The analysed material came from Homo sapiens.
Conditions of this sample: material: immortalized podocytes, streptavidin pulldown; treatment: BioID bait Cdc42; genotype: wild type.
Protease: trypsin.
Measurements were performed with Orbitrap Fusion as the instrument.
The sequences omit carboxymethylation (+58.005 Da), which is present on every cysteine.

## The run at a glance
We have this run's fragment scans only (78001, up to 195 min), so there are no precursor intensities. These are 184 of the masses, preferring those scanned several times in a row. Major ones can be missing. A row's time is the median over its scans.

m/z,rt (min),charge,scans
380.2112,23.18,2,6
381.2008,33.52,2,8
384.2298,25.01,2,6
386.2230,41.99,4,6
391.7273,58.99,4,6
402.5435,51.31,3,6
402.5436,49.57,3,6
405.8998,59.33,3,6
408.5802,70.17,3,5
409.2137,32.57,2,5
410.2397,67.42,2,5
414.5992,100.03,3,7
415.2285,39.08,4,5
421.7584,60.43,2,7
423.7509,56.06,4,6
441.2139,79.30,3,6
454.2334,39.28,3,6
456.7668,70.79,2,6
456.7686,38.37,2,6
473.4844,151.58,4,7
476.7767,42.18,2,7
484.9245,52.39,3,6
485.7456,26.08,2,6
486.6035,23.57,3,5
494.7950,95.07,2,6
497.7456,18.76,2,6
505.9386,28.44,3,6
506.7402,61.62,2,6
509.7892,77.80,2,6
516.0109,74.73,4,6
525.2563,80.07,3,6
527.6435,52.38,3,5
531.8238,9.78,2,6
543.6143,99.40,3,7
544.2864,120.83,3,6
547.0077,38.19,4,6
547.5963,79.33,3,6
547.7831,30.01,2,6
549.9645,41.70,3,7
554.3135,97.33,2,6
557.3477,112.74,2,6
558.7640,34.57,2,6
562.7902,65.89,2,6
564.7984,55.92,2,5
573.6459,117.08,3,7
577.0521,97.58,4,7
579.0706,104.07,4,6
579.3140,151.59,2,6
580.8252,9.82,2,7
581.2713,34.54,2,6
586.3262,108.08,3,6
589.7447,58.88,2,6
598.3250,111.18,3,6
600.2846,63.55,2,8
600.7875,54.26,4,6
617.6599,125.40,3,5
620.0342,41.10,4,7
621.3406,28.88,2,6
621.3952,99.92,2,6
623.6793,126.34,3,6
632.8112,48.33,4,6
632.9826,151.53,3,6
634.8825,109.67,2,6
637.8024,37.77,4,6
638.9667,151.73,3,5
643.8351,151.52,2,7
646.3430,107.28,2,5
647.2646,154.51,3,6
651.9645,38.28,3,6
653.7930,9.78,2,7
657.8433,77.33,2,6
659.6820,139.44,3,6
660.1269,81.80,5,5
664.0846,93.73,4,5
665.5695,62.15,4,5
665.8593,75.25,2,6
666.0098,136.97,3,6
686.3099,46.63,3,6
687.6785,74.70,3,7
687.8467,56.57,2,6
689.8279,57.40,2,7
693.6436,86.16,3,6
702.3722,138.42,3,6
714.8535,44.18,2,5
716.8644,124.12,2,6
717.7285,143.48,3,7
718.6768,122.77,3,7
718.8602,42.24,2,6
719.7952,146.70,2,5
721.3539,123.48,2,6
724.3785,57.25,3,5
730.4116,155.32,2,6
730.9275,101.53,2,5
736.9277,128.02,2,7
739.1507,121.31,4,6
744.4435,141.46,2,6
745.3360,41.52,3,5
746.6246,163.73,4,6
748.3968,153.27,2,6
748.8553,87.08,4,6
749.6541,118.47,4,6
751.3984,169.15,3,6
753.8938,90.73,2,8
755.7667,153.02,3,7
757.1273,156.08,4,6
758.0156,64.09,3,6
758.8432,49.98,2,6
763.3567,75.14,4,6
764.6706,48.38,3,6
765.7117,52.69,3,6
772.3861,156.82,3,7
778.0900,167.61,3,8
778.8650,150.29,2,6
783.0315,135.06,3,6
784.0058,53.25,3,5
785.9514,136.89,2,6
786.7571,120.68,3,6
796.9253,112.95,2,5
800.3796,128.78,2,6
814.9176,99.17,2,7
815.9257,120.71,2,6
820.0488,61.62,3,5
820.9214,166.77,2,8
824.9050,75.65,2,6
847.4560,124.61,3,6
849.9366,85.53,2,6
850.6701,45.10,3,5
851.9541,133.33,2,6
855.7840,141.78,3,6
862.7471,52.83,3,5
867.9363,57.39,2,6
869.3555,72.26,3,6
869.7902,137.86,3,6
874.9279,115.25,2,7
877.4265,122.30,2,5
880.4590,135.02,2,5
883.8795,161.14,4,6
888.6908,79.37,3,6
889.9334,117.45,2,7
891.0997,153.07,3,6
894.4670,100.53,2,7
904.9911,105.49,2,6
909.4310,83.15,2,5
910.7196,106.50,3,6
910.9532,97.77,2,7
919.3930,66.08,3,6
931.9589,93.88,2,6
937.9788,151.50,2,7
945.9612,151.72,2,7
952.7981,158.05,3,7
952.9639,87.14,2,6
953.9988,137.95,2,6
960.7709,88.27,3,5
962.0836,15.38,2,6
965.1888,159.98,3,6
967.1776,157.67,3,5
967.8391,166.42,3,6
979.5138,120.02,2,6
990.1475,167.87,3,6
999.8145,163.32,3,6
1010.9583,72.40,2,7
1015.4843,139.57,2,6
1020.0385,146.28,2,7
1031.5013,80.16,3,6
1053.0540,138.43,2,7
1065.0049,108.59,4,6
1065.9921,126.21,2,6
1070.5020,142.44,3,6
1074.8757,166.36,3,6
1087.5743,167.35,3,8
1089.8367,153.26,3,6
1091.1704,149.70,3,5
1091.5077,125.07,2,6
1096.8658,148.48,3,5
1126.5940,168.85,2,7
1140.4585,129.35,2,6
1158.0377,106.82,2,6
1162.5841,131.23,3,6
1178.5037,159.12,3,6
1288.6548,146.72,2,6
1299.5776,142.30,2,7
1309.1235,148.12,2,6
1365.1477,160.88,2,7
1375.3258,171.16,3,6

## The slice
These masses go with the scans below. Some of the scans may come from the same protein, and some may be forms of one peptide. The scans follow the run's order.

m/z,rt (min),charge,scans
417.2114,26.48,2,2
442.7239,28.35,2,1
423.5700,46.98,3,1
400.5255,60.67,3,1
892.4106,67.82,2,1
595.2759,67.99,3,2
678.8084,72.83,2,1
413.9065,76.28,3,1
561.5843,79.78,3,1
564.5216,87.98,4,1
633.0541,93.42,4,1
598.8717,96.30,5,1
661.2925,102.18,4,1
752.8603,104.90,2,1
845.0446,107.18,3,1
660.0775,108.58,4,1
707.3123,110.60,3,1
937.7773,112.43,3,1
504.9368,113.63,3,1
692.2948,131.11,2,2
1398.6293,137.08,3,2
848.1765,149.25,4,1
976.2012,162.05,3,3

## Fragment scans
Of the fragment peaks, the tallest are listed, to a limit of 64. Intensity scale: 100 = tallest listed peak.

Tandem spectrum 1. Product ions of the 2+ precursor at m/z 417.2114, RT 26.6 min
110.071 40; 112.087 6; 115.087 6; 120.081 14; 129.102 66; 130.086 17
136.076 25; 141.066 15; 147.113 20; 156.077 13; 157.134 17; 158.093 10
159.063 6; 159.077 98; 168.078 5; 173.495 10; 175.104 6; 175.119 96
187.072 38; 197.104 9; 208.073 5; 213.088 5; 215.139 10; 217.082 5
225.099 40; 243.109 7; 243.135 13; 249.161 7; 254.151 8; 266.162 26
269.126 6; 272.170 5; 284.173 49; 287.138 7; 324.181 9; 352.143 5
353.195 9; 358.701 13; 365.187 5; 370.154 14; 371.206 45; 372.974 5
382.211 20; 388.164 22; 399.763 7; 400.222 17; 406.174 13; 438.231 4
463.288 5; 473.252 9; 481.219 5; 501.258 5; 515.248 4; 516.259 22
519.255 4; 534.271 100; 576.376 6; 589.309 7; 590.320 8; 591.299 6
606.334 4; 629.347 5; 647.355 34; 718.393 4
Best match: DAIYSHK
Confidence: 0.99
Runners-up: none in contention
Peak identities:
- 110.071: H immonium
- 129.102: y1-H2O
- 130.086: y1-NH3
- 136.076: Y immonium
- 147.113: y1
- 159.077: a2
- 187.072: b2
- 197.104: int(SH-CO)
- 225.099: int(SH)
- 266.162: y2-H2O
- 284.173: y2
- 324.181: y5^2
- 353.195: y3-H2O
- 370.154: int(YSH-H2O)
- 371.206: y3
- 388.164: int(YSH)
- 516.259: y4-H2O
- 534.271: y4
- 629.347: y5-H2O
- 647.355: y5
- 718.393: y6

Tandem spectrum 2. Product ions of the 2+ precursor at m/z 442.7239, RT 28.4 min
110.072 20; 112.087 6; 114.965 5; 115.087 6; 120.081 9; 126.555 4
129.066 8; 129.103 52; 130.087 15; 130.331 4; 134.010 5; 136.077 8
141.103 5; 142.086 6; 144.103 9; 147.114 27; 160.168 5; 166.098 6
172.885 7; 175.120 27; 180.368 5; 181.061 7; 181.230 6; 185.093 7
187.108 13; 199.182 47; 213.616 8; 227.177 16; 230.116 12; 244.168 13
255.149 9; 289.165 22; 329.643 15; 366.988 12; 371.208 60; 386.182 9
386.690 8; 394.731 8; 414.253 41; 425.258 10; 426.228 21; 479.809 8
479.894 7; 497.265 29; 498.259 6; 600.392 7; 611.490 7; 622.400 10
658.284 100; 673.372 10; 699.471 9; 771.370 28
Best match: ILCAHGGR
Confidence: 0.99
Runners-up: none in contention
Peak identities:
- 110.072: H immonium
- 112.087: R-NH3 immonium
- 175.120: y1
- 199.182: a2
- 213.616: y4^2
- 227.177: b2
- 289.165: y3
- 329.643: y6^2
- 386.182: y7^2
- 426.228: y4
- 497.265: y5
- 658.284: y6
- 771.370: y7

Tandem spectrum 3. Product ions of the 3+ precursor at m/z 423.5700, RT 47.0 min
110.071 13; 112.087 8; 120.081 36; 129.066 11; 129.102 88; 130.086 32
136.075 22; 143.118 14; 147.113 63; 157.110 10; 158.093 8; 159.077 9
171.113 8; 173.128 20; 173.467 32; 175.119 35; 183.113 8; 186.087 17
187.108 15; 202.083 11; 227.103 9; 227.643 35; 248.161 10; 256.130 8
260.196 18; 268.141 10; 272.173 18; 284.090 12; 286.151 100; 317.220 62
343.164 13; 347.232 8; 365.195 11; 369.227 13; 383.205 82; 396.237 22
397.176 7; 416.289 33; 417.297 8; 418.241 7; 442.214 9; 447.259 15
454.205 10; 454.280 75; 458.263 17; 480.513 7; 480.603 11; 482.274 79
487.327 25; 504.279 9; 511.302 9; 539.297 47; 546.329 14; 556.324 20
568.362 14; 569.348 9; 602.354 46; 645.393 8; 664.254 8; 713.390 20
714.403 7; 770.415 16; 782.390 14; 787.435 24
Best match: REPVGQDAVGLK
Confidence: 0.99
Runners-up: none in contention
Peak identities:
- 112.087: R-NH3 immonium
- 129.102: y1-H2O
- 130.086: y1-NH3
- 143.118: int(AV-CO)
- 147.113: y1
- 158.093: int(GQ-CO)
- 171.113: int(AV)
- 186.087: int(GQ)
- 227.103: int(EP)
- 260.196: y2
- 268.141: b2-H2O
- 286.151: b2
- 317.220: y3
- 343.164: int(DAVG)
- 365.195: b3-H2O
- 383.205: b3
- 416.289: y4
- 454.280: a4
- 482.274: b4
- 487.327: y5
- 511.302: a5
- 539.297: b5
- 602.354: y6
- 713.390: y7-NH3
- 770.415: y8-NH3
- 782.390: b7
- 787.435: y8

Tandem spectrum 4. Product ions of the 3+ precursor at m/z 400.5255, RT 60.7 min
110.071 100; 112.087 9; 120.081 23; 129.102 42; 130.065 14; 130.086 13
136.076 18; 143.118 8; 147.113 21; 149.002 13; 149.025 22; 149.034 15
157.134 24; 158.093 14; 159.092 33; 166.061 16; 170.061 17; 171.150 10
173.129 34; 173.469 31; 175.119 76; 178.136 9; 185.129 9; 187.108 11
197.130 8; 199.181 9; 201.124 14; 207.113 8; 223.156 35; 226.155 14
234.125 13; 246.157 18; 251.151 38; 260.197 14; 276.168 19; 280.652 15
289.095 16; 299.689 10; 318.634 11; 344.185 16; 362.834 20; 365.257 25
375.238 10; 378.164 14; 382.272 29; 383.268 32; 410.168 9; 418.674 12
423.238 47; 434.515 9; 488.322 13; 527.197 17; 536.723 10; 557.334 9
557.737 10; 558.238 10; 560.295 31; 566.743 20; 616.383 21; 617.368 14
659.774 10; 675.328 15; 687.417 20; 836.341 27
Best match: LHICDHFTR
Confidence: 0.99
Runners-up: none in contention
Peak identities:
- 110.071: H immonium
- 112.087: R-NH3 immonium
- 120.081: F immonium
- 158.093: y1-NH3
- 175.119: y1
- 223.156: a2
- 251.151: b2
- 276.168: y2
- 280.652: y4^2
- 362.834: y8^3
- 418.674: y6^2
- 423.238: y3
- 527.197: int(HICD)
- 560.295: y4
- 675.328: y5
- 836.341: y6

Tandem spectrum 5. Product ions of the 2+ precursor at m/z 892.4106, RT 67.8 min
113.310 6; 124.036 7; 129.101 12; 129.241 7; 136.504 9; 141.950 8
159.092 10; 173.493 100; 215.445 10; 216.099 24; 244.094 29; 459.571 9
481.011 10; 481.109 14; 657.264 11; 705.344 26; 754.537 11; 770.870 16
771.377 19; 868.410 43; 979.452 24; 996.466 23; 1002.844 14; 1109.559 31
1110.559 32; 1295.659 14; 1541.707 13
Best match: NESGTWIQYGEEKDK
Confidence: 0.90
Runners-up: none in contention
Peak identities:
- 129.101: y1-H2O
- 159.092: W immonium
- 216.099: a2
- 244.094: b2
- 657.264: b6-H2O
- 705.344: y6
- 770.870: y13^2
- 771.377: y13^2+i
- 868.410: y7
- 996.466: y8
- 1109.559: y9
- 1110.559: y9+i

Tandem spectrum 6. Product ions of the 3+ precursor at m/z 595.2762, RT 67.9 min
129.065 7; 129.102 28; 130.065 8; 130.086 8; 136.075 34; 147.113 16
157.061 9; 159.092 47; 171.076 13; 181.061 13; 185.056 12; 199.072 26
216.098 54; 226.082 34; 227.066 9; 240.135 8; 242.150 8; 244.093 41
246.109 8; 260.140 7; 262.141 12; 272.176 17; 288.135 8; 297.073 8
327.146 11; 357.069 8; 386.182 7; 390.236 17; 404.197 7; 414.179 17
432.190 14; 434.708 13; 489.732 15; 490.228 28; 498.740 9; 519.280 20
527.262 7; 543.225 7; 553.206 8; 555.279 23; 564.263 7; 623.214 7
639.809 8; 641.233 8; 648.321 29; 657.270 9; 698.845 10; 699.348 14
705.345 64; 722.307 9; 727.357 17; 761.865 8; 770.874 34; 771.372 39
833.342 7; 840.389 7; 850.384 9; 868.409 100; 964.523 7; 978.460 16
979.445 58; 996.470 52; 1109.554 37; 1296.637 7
Same neutral mass as scan 5, at another charge and at about the same time. The peaks in common include that scan's b2, y6, y7, y8, y9 and y13^2.
Best match: NESGTWIQYGEEKDK
Confidence: 0.99
Runners-up: none in contention
Peak identities:
- 129.102: y1-H2O
- 130.086: y1-NH3
- 136.075: Y immonium
- 147.113: y1
- 159.092: W immonium
- 216.098: a2
- 226.082: b2-H2O
- 227.066: b2-NH3
- 242.150: int(IQ)
- 244.093: b2
- 246.109: int(SGT)
- 260.140: y4^2
- 262.141: y2
- 288.135: int(TW)
- 390.236: y3
- 432.190: int(SGTW)
- 434.708: y7^2
- 489.732: y8-H2O^2
- 490.228: y8-NH3^2
- 498.740: y8^2
- 519.280: y4
- 555.279: y9^2
- 639.809: y10-NH3^2
- 648.321: y5
- 657.270: b6-H2O
- 698.845: y11^2
- 699.348: y11^2+i
- 705.345: y6
- 727.357: y12^2
- 761.865: y13-H2O^2
- 770.874: y13^2
- 771.372: y13^2+i
- 868.409: y7
- 978.460: y8-H2O
- 979.445: y8-NH3
- 996.470: y8
- 1109.554: y9

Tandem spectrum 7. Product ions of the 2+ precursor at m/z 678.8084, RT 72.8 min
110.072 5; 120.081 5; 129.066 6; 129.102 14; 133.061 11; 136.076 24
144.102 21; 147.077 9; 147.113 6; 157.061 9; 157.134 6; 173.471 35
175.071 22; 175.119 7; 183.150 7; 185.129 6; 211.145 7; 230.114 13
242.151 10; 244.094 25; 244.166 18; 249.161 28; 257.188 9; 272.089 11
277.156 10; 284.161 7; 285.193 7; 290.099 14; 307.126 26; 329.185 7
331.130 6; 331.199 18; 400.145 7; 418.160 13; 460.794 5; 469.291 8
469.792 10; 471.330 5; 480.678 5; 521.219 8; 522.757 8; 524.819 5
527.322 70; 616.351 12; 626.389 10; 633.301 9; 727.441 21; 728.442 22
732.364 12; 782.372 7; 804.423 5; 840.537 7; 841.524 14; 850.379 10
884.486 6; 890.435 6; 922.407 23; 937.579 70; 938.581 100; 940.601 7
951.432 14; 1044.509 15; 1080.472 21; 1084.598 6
Best match: YIETSELCGGAR
Confidence: 0.90
Runners-up: none in contention
Peak identities:
- 136.076: Y immonium
- 175.119: y1
- 249.161: a2
- 277.156: b2
- 521.219: y5
- 850.379: y8
- 951.432: y9
- 1080.472: y10
Probably mixed in: SSDQPLTVPVSPK (2+, m/z 677.86): y1 147.113, b2 175.071, y2 244.166, b3 290.099, y3 331.199, b4 418.160, y5 527.322, y6 626.389, y7 727.441, y9 937.579

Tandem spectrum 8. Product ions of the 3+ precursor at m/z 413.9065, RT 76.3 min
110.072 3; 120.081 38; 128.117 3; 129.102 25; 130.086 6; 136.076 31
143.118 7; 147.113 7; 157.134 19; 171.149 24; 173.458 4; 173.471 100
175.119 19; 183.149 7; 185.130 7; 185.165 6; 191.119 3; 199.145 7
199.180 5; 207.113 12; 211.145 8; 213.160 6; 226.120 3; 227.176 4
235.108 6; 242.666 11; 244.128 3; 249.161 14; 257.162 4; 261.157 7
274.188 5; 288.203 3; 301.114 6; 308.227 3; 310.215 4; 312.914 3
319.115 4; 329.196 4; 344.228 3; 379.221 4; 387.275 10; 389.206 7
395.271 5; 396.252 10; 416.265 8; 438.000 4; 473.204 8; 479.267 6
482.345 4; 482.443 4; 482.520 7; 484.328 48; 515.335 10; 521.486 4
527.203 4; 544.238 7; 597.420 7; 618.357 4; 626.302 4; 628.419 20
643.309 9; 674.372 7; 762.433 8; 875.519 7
Best match: DKNDAVLPLVR
Confidence: 0.99
Runners-up: none in contention
Peak identities:
- 175.119: y1
- 226.120: b2-H2O
- 242.666: y4^2
- 244.128: b2
- 257.162: y2-NH3
- 274.188: y2
- 301.114: int(NDA)
- 310.215: int(VLP)
- 387.275: y3
- 473.204: b4
- 484.328: y4
- 527.203: b5-NH3
- 544.238: b5
- 643.309: b6

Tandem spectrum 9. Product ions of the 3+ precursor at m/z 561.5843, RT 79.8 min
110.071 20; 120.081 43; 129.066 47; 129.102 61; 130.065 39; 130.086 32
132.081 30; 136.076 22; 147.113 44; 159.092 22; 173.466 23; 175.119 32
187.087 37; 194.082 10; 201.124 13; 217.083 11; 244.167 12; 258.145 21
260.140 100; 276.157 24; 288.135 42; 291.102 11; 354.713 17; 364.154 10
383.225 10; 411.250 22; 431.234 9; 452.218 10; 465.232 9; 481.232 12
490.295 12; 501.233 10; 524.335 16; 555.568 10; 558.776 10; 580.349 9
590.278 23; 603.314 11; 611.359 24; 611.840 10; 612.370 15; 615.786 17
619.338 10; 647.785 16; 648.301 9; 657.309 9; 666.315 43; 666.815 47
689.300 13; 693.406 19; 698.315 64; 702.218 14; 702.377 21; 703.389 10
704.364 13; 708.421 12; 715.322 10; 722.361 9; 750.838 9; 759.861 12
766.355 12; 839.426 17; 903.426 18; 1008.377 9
Best match: TWTDFEHM(ox)ETIEK
Confidence: 0.99
Runners-up: none in contention
Peak identities:
- 110.071: H immonium
- 120.081: F immonium
- 129.102: y1-H2O
- 130.086: y1-NH3
- 147.113: y1
- 159.092: W immonium
- 258.145: y2-H2O
- 260.140: a2
- 276.157: y2
- 288.135: b2
- 364.154: int(TDF)
- 452.218: y7^2
- 490.295: y4
- 590.278: y9^2
- 615.786: y10-CH4SO^2
- 619.338: y5
- 647.785: y10^2
- 666.315: y11-CH4SO^2
- 666.815: y11-CH4SO^2+i
- 689.300: y11-H2O^2
- 698.315: y11^2
- 766.355: y6
- 839.426: y7-CH4SO
- 903.426: y7

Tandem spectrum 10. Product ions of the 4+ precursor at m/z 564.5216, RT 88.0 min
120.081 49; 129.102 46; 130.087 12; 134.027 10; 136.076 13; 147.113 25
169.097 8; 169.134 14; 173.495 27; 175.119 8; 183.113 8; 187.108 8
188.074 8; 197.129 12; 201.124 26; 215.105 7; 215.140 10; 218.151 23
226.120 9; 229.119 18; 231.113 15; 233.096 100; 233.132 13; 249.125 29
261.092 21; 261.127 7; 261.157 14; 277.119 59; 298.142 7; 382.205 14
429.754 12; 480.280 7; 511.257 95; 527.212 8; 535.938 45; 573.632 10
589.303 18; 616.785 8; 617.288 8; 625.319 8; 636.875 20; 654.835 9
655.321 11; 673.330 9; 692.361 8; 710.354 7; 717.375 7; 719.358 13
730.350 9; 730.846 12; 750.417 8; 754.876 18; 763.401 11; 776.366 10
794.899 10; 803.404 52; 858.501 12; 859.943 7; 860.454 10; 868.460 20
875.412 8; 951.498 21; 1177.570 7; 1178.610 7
Best match: CVFELPAENDKPHDVEINK
Confidence: 0.99
Runners-up: none in contention
Peak identities:
- 120.081: F immonium
- 129.102: y1-H2O
- 130.087: y1-NH3
- 134.027: a1
- 147.113: y1
- 233.096: a2
- 261.092: b2
- 261.157: y2
- 298.142: int(PAE)
- 527.212: int(PAEND)
- 535.938: y14^3
- 573.632: y15^3
- 589.303: y10-NH3^2
- 654.835: y11^2
- 710.354: y12-H2O^2
- 717.375: y6
- 719.358: y12^2
- 754.876: y13^2
- 803.404: y14^2
- 859.943: y15^2
- 951.498: y8

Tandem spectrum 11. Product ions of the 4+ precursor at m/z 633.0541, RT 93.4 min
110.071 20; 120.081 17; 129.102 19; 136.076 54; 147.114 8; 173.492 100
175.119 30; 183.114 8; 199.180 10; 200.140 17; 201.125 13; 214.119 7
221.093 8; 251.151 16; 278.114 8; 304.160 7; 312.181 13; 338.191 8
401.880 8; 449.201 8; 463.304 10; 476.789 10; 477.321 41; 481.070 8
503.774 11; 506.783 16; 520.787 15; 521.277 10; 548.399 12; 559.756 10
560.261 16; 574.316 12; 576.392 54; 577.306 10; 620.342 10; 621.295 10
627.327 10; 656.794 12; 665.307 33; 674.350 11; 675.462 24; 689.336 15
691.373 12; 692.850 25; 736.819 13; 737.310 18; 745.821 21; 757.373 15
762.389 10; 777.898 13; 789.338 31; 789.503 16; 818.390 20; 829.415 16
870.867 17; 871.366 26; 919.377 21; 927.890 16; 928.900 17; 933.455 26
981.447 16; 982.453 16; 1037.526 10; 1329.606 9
Best match: HLILVVNYSCPNHYEDYVHR
Confidence: 0.99
Runners-up: none in contention
Peak identities:
- 110.071: H immonium
- 136.076: Y immonium
- 175.119: y1
- 214.119: int(VN)
- 251.151: b2
- 278.114: int(NY)
- 312.181: y2
- 476.789: b8^2
- 477.321: b4
- 548.399: a5
- 559.756: y8^2
- 574.316: y4
- 576.392: b5
- 656.794: y10-NH3^2
- 665.307: y10^2
- 675.462: b6
- 689.336: y5
- 736.819: y11-H2O^2
- 737.310: y11-NH3^2
- 745.821: y11^2
- 789.338: y12^2
- 789.503: b7
- 818.390: y6
- 870.867: y13^2
- 871.366: y13^2+i
- 919.377: y14-NH3^2
- 927.890: y14^2
- 981.447: y7
- 982.453: y7+i
- 1329.606: y10

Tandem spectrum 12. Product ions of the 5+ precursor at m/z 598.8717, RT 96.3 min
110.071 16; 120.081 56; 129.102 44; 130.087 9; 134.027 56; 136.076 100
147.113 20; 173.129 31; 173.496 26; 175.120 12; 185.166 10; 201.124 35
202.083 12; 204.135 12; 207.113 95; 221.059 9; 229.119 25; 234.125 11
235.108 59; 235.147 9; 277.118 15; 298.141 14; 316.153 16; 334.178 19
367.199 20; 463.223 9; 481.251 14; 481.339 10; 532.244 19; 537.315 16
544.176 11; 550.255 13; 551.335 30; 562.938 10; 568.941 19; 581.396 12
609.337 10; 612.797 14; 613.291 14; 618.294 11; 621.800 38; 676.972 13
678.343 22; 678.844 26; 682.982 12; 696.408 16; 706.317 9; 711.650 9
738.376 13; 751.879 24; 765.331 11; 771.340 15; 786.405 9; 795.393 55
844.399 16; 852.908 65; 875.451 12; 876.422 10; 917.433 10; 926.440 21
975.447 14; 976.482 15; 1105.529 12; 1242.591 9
Best match: AYVESICSNNFDSFLHETHENKYGK
Confidence: 0.99
Runners-up: none in contention
Peak identities:
- 110.071: H immonium
- 120.081: F immonium
- 129.102: y1-H2O
- 130.087: y1-NH3
- 136.076: Y immonium
- 147.113: y1
- 173.129: int(SI-CO)
- 201.124: int(SI)
- 202.083: int(SN)
- 204.135: y2
- 207.113: a2
- 229.119: int(VE)
- 235.108: b2
- 298.141: int(VES-H2O)
- 316.153: int(VES)
- 334.178: b3
- 367.199: y3
- 463.223: b4
- 532.244: b5-H2O
- 550.255: b5
- 568.941: y14^3
- 609.337: y5
- 612.797: y10-H2O^2
- 613.291: y10-NH3^2
- 621.800: y10^2
- 678.343: y11^2
- 678.844: y11^2+i
- 738.376: y6
- 751.879: y12^2
- 795.393: y13^2
- 844.399: y14-NH3^2
- 852.908: y14^2
- 875.451: y7
- 917.433: y15-H2O^2
- 926.440: y15^2
- 976.482: y8
- 1105.529: y9
- 1242.591: y10

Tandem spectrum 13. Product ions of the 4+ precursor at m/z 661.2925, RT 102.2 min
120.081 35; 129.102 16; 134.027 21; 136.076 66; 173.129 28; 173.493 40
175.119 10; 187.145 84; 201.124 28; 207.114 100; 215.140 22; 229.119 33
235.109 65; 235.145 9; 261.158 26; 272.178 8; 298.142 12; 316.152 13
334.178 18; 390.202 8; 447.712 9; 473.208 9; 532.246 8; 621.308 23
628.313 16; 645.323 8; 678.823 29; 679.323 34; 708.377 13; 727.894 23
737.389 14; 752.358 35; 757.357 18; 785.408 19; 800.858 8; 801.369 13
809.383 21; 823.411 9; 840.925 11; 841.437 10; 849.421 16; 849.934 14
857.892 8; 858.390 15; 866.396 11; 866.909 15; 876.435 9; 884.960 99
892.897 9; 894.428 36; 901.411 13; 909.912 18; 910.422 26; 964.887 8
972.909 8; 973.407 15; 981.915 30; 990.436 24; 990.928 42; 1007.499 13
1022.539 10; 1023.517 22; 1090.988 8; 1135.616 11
Compared with scan 12, the neutral mass is about 348.18 Da lighter. Shared peaks include scan 12's b2 and b3. Shifted by that mass: that scan's y5 to 261.158 (y2 here), y6 to 390.202 (y3 here), y8 to 628.313 (y5 here), y9 to 757.357 (y6 here), y10 to 894.428 (y7 here).
Best match: AYVESICSNNFDSFLHETHENK
Confidence: 0.99
Runners-up: none in contention
Peak identities:
- 120.081: F immonium
- 129.102: y1-H2O
- 136.076: Y immonium
- 207.114: a2
- 235.109: b2
- 261.158: y2
- 298.142: int(VES-H2O)
- 316.152: int(VES)
- 334.178: b3
- 390.202: y3
- 447.712: y7^2
- 532.246: b5-H2O
- 621.308: y10^2
- 628.313: y5
- 645.323: b6-H2O
- 678.823: y11^2
- 679.323: y11^2+i
- 752.358: y12^2
- 757.357: y6
- 800.858: y13-NH3^2
- 809.383: y13^2
- 857.892: y14-NH3^2
- 858.390: y14-NH3^2+i
- 866.396: y14^2
- 894.428: y7
- 901.411: y15-NH3^2
- 909.912: y15^2
- 981.915: y16-NH3^2
- 990.436: y16^2
- 1007.499: y8

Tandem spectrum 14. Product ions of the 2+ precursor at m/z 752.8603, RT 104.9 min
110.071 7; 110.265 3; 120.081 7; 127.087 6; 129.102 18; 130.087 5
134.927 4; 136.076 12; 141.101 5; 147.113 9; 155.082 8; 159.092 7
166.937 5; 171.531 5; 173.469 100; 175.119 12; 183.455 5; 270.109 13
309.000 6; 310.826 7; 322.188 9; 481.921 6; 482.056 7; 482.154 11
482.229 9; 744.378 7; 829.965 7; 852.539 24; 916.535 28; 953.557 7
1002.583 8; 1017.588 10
Best match: GPDGCTPLM(ox)LASLR
Confidence: 0.90
Runners-up: none in contention
Peak identities:
- 127.087: a2
- 155.082: b2
- 175.119: y1
- 270.109: b3
- 852.539: y8-CH4SO
- 916.535: y8
- 1017.588: y9

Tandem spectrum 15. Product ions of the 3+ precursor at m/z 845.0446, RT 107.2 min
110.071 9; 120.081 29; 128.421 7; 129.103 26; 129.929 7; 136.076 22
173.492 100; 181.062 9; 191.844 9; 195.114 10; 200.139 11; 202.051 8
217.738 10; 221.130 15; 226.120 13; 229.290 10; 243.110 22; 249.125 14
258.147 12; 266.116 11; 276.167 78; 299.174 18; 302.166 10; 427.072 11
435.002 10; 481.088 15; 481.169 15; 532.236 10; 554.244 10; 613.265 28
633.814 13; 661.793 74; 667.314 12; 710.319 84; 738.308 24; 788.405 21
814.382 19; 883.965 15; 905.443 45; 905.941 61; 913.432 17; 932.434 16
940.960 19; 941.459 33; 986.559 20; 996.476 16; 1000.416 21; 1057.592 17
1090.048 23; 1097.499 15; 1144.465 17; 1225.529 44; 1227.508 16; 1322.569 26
Best match: FTEGNITYTSPPPQFDSCVDTR
Confidence: 0.90
Runners-up: none in contention
Peak identities:
- 120.081: F immonium
- 136.076: Y immonium
- 221.130: a2
- 249.125: b2
- 276.167: y2
- 613.265: y10^2
- 661.793: y11^2
- 710.319: y12^2
- 738.308: y6
- 1000.416: y8
- 1097.499: b10-NH3
- 1225.529: y10
- 1322.569: y11

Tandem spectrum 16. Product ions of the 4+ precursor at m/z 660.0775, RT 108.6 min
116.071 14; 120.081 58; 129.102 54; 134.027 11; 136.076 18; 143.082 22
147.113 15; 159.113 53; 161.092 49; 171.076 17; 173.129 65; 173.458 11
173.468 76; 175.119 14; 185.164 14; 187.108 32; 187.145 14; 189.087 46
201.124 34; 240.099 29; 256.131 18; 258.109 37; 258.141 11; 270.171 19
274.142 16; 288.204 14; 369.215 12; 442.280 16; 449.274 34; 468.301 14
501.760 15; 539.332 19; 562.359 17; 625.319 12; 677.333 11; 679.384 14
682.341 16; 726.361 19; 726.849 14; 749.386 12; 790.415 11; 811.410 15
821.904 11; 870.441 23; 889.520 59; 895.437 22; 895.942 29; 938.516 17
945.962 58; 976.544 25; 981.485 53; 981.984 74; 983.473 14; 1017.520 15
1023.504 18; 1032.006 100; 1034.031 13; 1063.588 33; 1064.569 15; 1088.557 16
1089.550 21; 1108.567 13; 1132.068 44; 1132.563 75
Best match: TSSVSLTATFRPQEDFCFLSSKK
Confidence: 0.99
Runners-up: none in contention
Peak identities:
- 120.081: F immonium
- 129.102: y1-H2O
- 147.113: y1
- 161.092: a2
- 171.076: b2-H2O
- 189.087: b2
- 256.131: int(SSV-H2O)
- 258.109: b3-H2O
- 274.142: int(SSV)
- 449.274: y4
- 562.359: y5
- 821.904: y13^2
- 870.441: y7
- 895.437: y14^2
- 895.942: y14^2+i
- 945.962: y15^2
- 981.485: y16^2
- 981.984: y16^2+i
- 1017.520: y8
- 1023.504: y17-NH3^2
- 1032.006: y17^2
- 1088.557: y18^2
- 1132.068: y19^2
- 1132.563: y19^2+i

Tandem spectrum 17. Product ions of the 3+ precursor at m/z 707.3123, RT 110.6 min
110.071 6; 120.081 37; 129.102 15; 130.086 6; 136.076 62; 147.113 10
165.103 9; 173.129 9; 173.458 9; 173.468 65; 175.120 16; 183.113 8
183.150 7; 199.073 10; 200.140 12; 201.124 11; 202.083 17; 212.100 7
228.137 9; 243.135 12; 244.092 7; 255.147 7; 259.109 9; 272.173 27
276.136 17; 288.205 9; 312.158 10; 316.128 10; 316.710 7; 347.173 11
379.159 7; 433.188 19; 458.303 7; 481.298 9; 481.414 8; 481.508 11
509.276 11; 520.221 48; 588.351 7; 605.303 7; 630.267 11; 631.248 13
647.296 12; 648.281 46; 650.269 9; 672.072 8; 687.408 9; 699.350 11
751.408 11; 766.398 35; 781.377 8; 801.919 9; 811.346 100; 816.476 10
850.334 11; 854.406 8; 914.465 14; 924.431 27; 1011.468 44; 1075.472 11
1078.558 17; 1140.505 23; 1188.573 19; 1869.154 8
Best match: NSNVDSSYLESLYQSCPR
Confidence: 0.99
Runners-up: none in contention
Peak identities:
- 136.076: Y immonium
- 173.129: int(SL-CO)
- 175.120: y1
- 183.113: int(SL-H2O)
- 201.124: int(SL)
- 202.083: b2
- 243.135: int(LE)
- 255.147: y2-NH3
- 272.173: y2
- 316.128: b3
- 433.188: y3
- 520.221: y4
- 630.267: y5-H2O
- 631.248: y5-NH3
- 648.281: y5
- 811.346: y6
- 850.334: b8-NH3
- 924.431: y7
- 1011.468: y8
- 1140.505: y9

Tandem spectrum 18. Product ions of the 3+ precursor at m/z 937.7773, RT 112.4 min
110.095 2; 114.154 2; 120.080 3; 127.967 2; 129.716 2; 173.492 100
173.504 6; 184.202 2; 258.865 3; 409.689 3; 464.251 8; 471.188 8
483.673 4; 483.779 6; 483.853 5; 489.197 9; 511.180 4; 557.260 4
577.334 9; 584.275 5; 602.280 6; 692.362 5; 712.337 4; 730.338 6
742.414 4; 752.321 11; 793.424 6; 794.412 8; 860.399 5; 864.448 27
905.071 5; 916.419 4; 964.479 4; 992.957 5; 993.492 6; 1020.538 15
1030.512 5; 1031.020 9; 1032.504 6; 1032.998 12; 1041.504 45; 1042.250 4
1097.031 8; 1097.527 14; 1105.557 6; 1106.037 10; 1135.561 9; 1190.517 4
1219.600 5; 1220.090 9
Best match: SGTQDIQPGPLFNNNADGVATDITSTR, carrying a sodium ion in place of a proton (+21.982 Da) at an undetermined site
Confidence: 0.40
Runners-up: none in contention
Peak identities:
- 120.080: F immonium
- 464.251: y4
- 471.188: b5-H2O
- 489.197: b5
- 577.334: y5
- 584.275: b6-H2O
- 602.280: b6
- 692.362: y6
- 712.337: b7-H2O
- 730.338: b7
- 864.448: y8
- 1020.538: y10
- 1032.504: y20-H2O^2
- 1032.998: y20-NH3^2
- 1041.504: y20^2
- 1219.600: y23^2

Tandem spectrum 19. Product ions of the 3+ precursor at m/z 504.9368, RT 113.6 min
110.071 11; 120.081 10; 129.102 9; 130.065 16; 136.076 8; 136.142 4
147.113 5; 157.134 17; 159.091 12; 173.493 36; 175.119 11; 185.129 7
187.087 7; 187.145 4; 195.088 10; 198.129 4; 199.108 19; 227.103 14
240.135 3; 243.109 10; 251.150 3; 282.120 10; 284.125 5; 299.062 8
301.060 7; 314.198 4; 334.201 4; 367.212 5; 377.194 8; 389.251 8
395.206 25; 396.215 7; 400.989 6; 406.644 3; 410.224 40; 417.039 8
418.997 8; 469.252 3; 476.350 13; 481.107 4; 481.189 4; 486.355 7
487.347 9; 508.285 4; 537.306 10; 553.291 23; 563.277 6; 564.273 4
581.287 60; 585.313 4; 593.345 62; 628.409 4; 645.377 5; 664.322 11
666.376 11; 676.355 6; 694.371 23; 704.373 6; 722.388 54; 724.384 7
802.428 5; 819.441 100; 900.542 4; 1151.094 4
Best match: HGSLWLPEGFTLR
Confidence: 0.99
Runners-up: none in contention
Peak identities:
- 110.071: H immonium
- 120.081: F immonium
- 159.091: W immonium
- 175.119: y1
- 195.088: b2
- 199.108: int(PE-CO)
- 227.103: int(PE)
- 282.120: b3
- 284.125: int(PEG)
- 367.212: a4
- 377.194: b4-H2O
- 389.251: y3
- 395.206: b4
- 396.215: b7^2
- 410.224: y7^2
- 553.291: a5
- 563.277: b5-H2O
- 581.287: b5
- 593.345: y5
- 666.376: a6
- 676.355: b6-H2O
- 694.371: b6
- 704.373: y6-H2O
- 722.388: y6
- 819.441: y7

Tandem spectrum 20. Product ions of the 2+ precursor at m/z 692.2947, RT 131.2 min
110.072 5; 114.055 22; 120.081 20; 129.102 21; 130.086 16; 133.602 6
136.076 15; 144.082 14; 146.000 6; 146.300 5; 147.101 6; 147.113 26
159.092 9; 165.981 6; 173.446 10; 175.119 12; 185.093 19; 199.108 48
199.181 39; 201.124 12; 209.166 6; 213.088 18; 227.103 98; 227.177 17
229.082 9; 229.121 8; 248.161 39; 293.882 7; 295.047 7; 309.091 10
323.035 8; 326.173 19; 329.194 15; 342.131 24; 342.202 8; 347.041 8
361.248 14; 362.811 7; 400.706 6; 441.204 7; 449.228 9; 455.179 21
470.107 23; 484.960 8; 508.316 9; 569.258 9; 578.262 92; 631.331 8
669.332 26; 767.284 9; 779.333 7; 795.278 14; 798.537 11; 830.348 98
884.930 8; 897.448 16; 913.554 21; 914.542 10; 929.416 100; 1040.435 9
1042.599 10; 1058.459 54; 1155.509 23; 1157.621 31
Best match: (ac)-ADPEVCCFITK
Confidence: 0.99
Runners-up: none in contention
Peak identities:
- 114.055: b1
- 120.081: F immonium
- 129.102: y1-H2O
- 130.086: y1-NH3
- 147.113: y1
- 185.093: int(DP-CO)
- 199.108: int(PE-CO)
- 201.124: int(EV-CO)
- 213.088: int(DP)
- 227.103: int(PE)
- 229.082: b2
- 229.121: int(EV)
- 248.161: y2
- 309.091: int(CF)
- 326.173: int(PEV)
- 342.131: int(DPE)
- 361.248: y3
- 455.179: b4
- 470.107: int(CCF)
- 508.316: y4
- 569.258: y9-H2O^2
- 578.262: y9^2
- 669.332: y5
- 795.278: int(PEVCCF)
- 830.348: y6
- 929.416: y7
- 1040.435: y8-H2O
- 1058.459: y8
- 1155.509: y9

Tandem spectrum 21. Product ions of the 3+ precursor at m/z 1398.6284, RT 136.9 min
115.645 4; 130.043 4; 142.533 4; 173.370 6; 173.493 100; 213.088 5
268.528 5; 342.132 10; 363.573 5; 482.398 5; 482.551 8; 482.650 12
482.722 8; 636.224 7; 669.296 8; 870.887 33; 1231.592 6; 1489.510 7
Best match: no peptide assigned

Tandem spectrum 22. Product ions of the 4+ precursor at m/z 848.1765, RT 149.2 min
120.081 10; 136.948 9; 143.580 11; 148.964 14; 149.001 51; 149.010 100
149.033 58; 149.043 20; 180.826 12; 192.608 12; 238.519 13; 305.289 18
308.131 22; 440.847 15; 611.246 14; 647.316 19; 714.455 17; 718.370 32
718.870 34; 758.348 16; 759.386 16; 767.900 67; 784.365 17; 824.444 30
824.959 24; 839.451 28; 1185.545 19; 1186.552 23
Best match: NHELSGLNKEELAVLLLQSDPFFM(ox)PEICK isolated at M+1
Confidence: 0.60
Runners-up: none in contention
Peak identities:
- 120.081: F immonium
- 308.131: y2
- 647.316: y5
- 718.370: b13^2
- 718.870: b13^2+i
- 759.386: b14-NH3^2
- 767.900: b14^2
- 824.444: b15^2
- 1185.545: y9
- 1186.552: y9+i

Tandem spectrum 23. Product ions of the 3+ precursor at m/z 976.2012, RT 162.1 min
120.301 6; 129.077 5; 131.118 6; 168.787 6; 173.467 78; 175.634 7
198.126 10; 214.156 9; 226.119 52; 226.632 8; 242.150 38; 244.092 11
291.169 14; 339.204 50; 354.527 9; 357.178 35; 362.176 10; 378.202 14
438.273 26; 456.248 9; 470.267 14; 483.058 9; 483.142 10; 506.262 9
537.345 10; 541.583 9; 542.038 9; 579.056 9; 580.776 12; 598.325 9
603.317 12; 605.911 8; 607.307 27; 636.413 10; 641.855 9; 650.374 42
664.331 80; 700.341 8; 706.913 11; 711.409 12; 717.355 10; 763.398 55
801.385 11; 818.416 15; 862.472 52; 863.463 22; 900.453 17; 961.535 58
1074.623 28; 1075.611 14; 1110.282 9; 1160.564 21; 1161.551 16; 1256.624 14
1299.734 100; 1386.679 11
Best match: LQDVFNTVGADIIQLPQIVVVGTQSSGK
Confidence: 0.99
Runners-up: none in contention
Peak identities:
- 198.126: int(PQ-CO)
- 214.156: a2
- 226.119: int(PQ)
- 242.150: b2
- 244.092: int(QD)
- 291.169: y3
- 339.204: int(QLP)
- 357.178: b3
- 362.176: int(DVF)
- 378.202: y4
- 438.273: int(PQIV)
- 456.248: b4
- 470.267: int(DIIQ)
- 506.262: y5
- 537.345: int(PQIVV)
- 603.317: b5
- 607.307: y6
- 636.413: int(PQIVVV)
- 641.855: y13-NH3^2
- 650.374: y13^2
- 664.331: y7
- 700.341: b6-NH3
- 706.913: y14^2
- 717.355: b6
- 763.398: y8
- 801.385: b7-NH3
- 818.416: b7
- 862.472: y9
- 900.453: b8-NH3
- 961.535: y10
- 1074.623: y11
- 1160.564: b11
- 1256.624: b12-NH3
- 1299.734: y13

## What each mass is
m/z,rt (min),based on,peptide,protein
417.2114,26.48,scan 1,DAIYSHK,ZC3HAV1
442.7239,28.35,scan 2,ILCAHGGR,ZC3HAV1
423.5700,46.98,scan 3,REPVGQDAVGLK,NOTCH2
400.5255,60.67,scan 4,LHICDHFTR,ZC3HAV1
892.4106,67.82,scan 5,NESGTWIQYGEEKDK,ZC3HAV1
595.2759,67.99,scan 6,NESGTWIQYGEEKDK,ZC3HAV1
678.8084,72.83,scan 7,YIETSELCGGAR,DNM1L
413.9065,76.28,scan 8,DKNDAVLPLVR,RASA2
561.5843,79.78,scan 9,TWTDFEHM(ox)ETIEK,ZC3HAV1
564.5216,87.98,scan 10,CVFELPAENDKPHDVEINK,VAPB
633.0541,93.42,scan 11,HLILVVNYSCPNHYEDYVHR,DDX46
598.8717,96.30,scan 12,AYVESICSNNFDSFLHETHENKYGK,ZC3HAV1
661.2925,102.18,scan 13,AYVESICSNNFDSFLHETHENK,ZC3HAV1
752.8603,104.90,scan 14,GPDGCTPLM(ox)LASLR,NOTCH2
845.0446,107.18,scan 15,FTEGNITYTSPPPQFDSCVDTR,ZC3HAV1
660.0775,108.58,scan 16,TSSVSLTATFRPQEDFCFLSSKK,ZC3HAV1
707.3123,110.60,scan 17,NSNVDSSYLESLYQSCPR,ZC3HAV1
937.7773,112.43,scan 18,SGTQDIQPGPLFNNNADGVATDITSTR with a sodium ion in place of a proton (+21.982 Da) (unlocalised) (only a guess),"ZC3HAV1, if the peptide is right"
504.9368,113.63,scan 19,HGSLWLPEGFTLR,NOTCH2
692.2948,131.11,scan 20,(ac)-ADPEVCCFITK,ZC3HAV1
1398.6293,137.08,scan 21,unassigned,-
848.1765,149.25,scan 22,NHELSGLNKEELAVLLLQSDPFFM(ox)PEICK isolated at M+1 (uncertain),"ZC3HAV1, if the peptide is right"
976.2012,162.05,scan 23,LQDVFNTVGADIIQLPQIVVVGTQSSGK,DNM1L

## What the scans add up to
- Scans 1, 2, 4, 5, 6, 9, 12, 13, 15, 16, 17 and 20: 11 peptides of Zinc finger CCCH-type antiviral protein 1 (ZC3HAV1, Q7Z2W4). These scans cover residues 2-20, 171-179, 545-557, 613-627, 630-647, 705-727, 792-816, 823-829 and 850-871 of its 902 residues. Scans 18 and 22 may belong here too.
- Scans 3, 14 and 19: 3 peptides of Neurogenic locus notch homolog protein 2 (NOTCH2, Q04721). These scans cover residues 1706-1718, 1727-1738 and 1825-1838 of its 2471 residues.
- Scans 7 and 23: 2 peptides of Dynamin-1-like protein (DNM1L, O00429). These scans cover residues 11-38 and 354-365 of its 736 residues.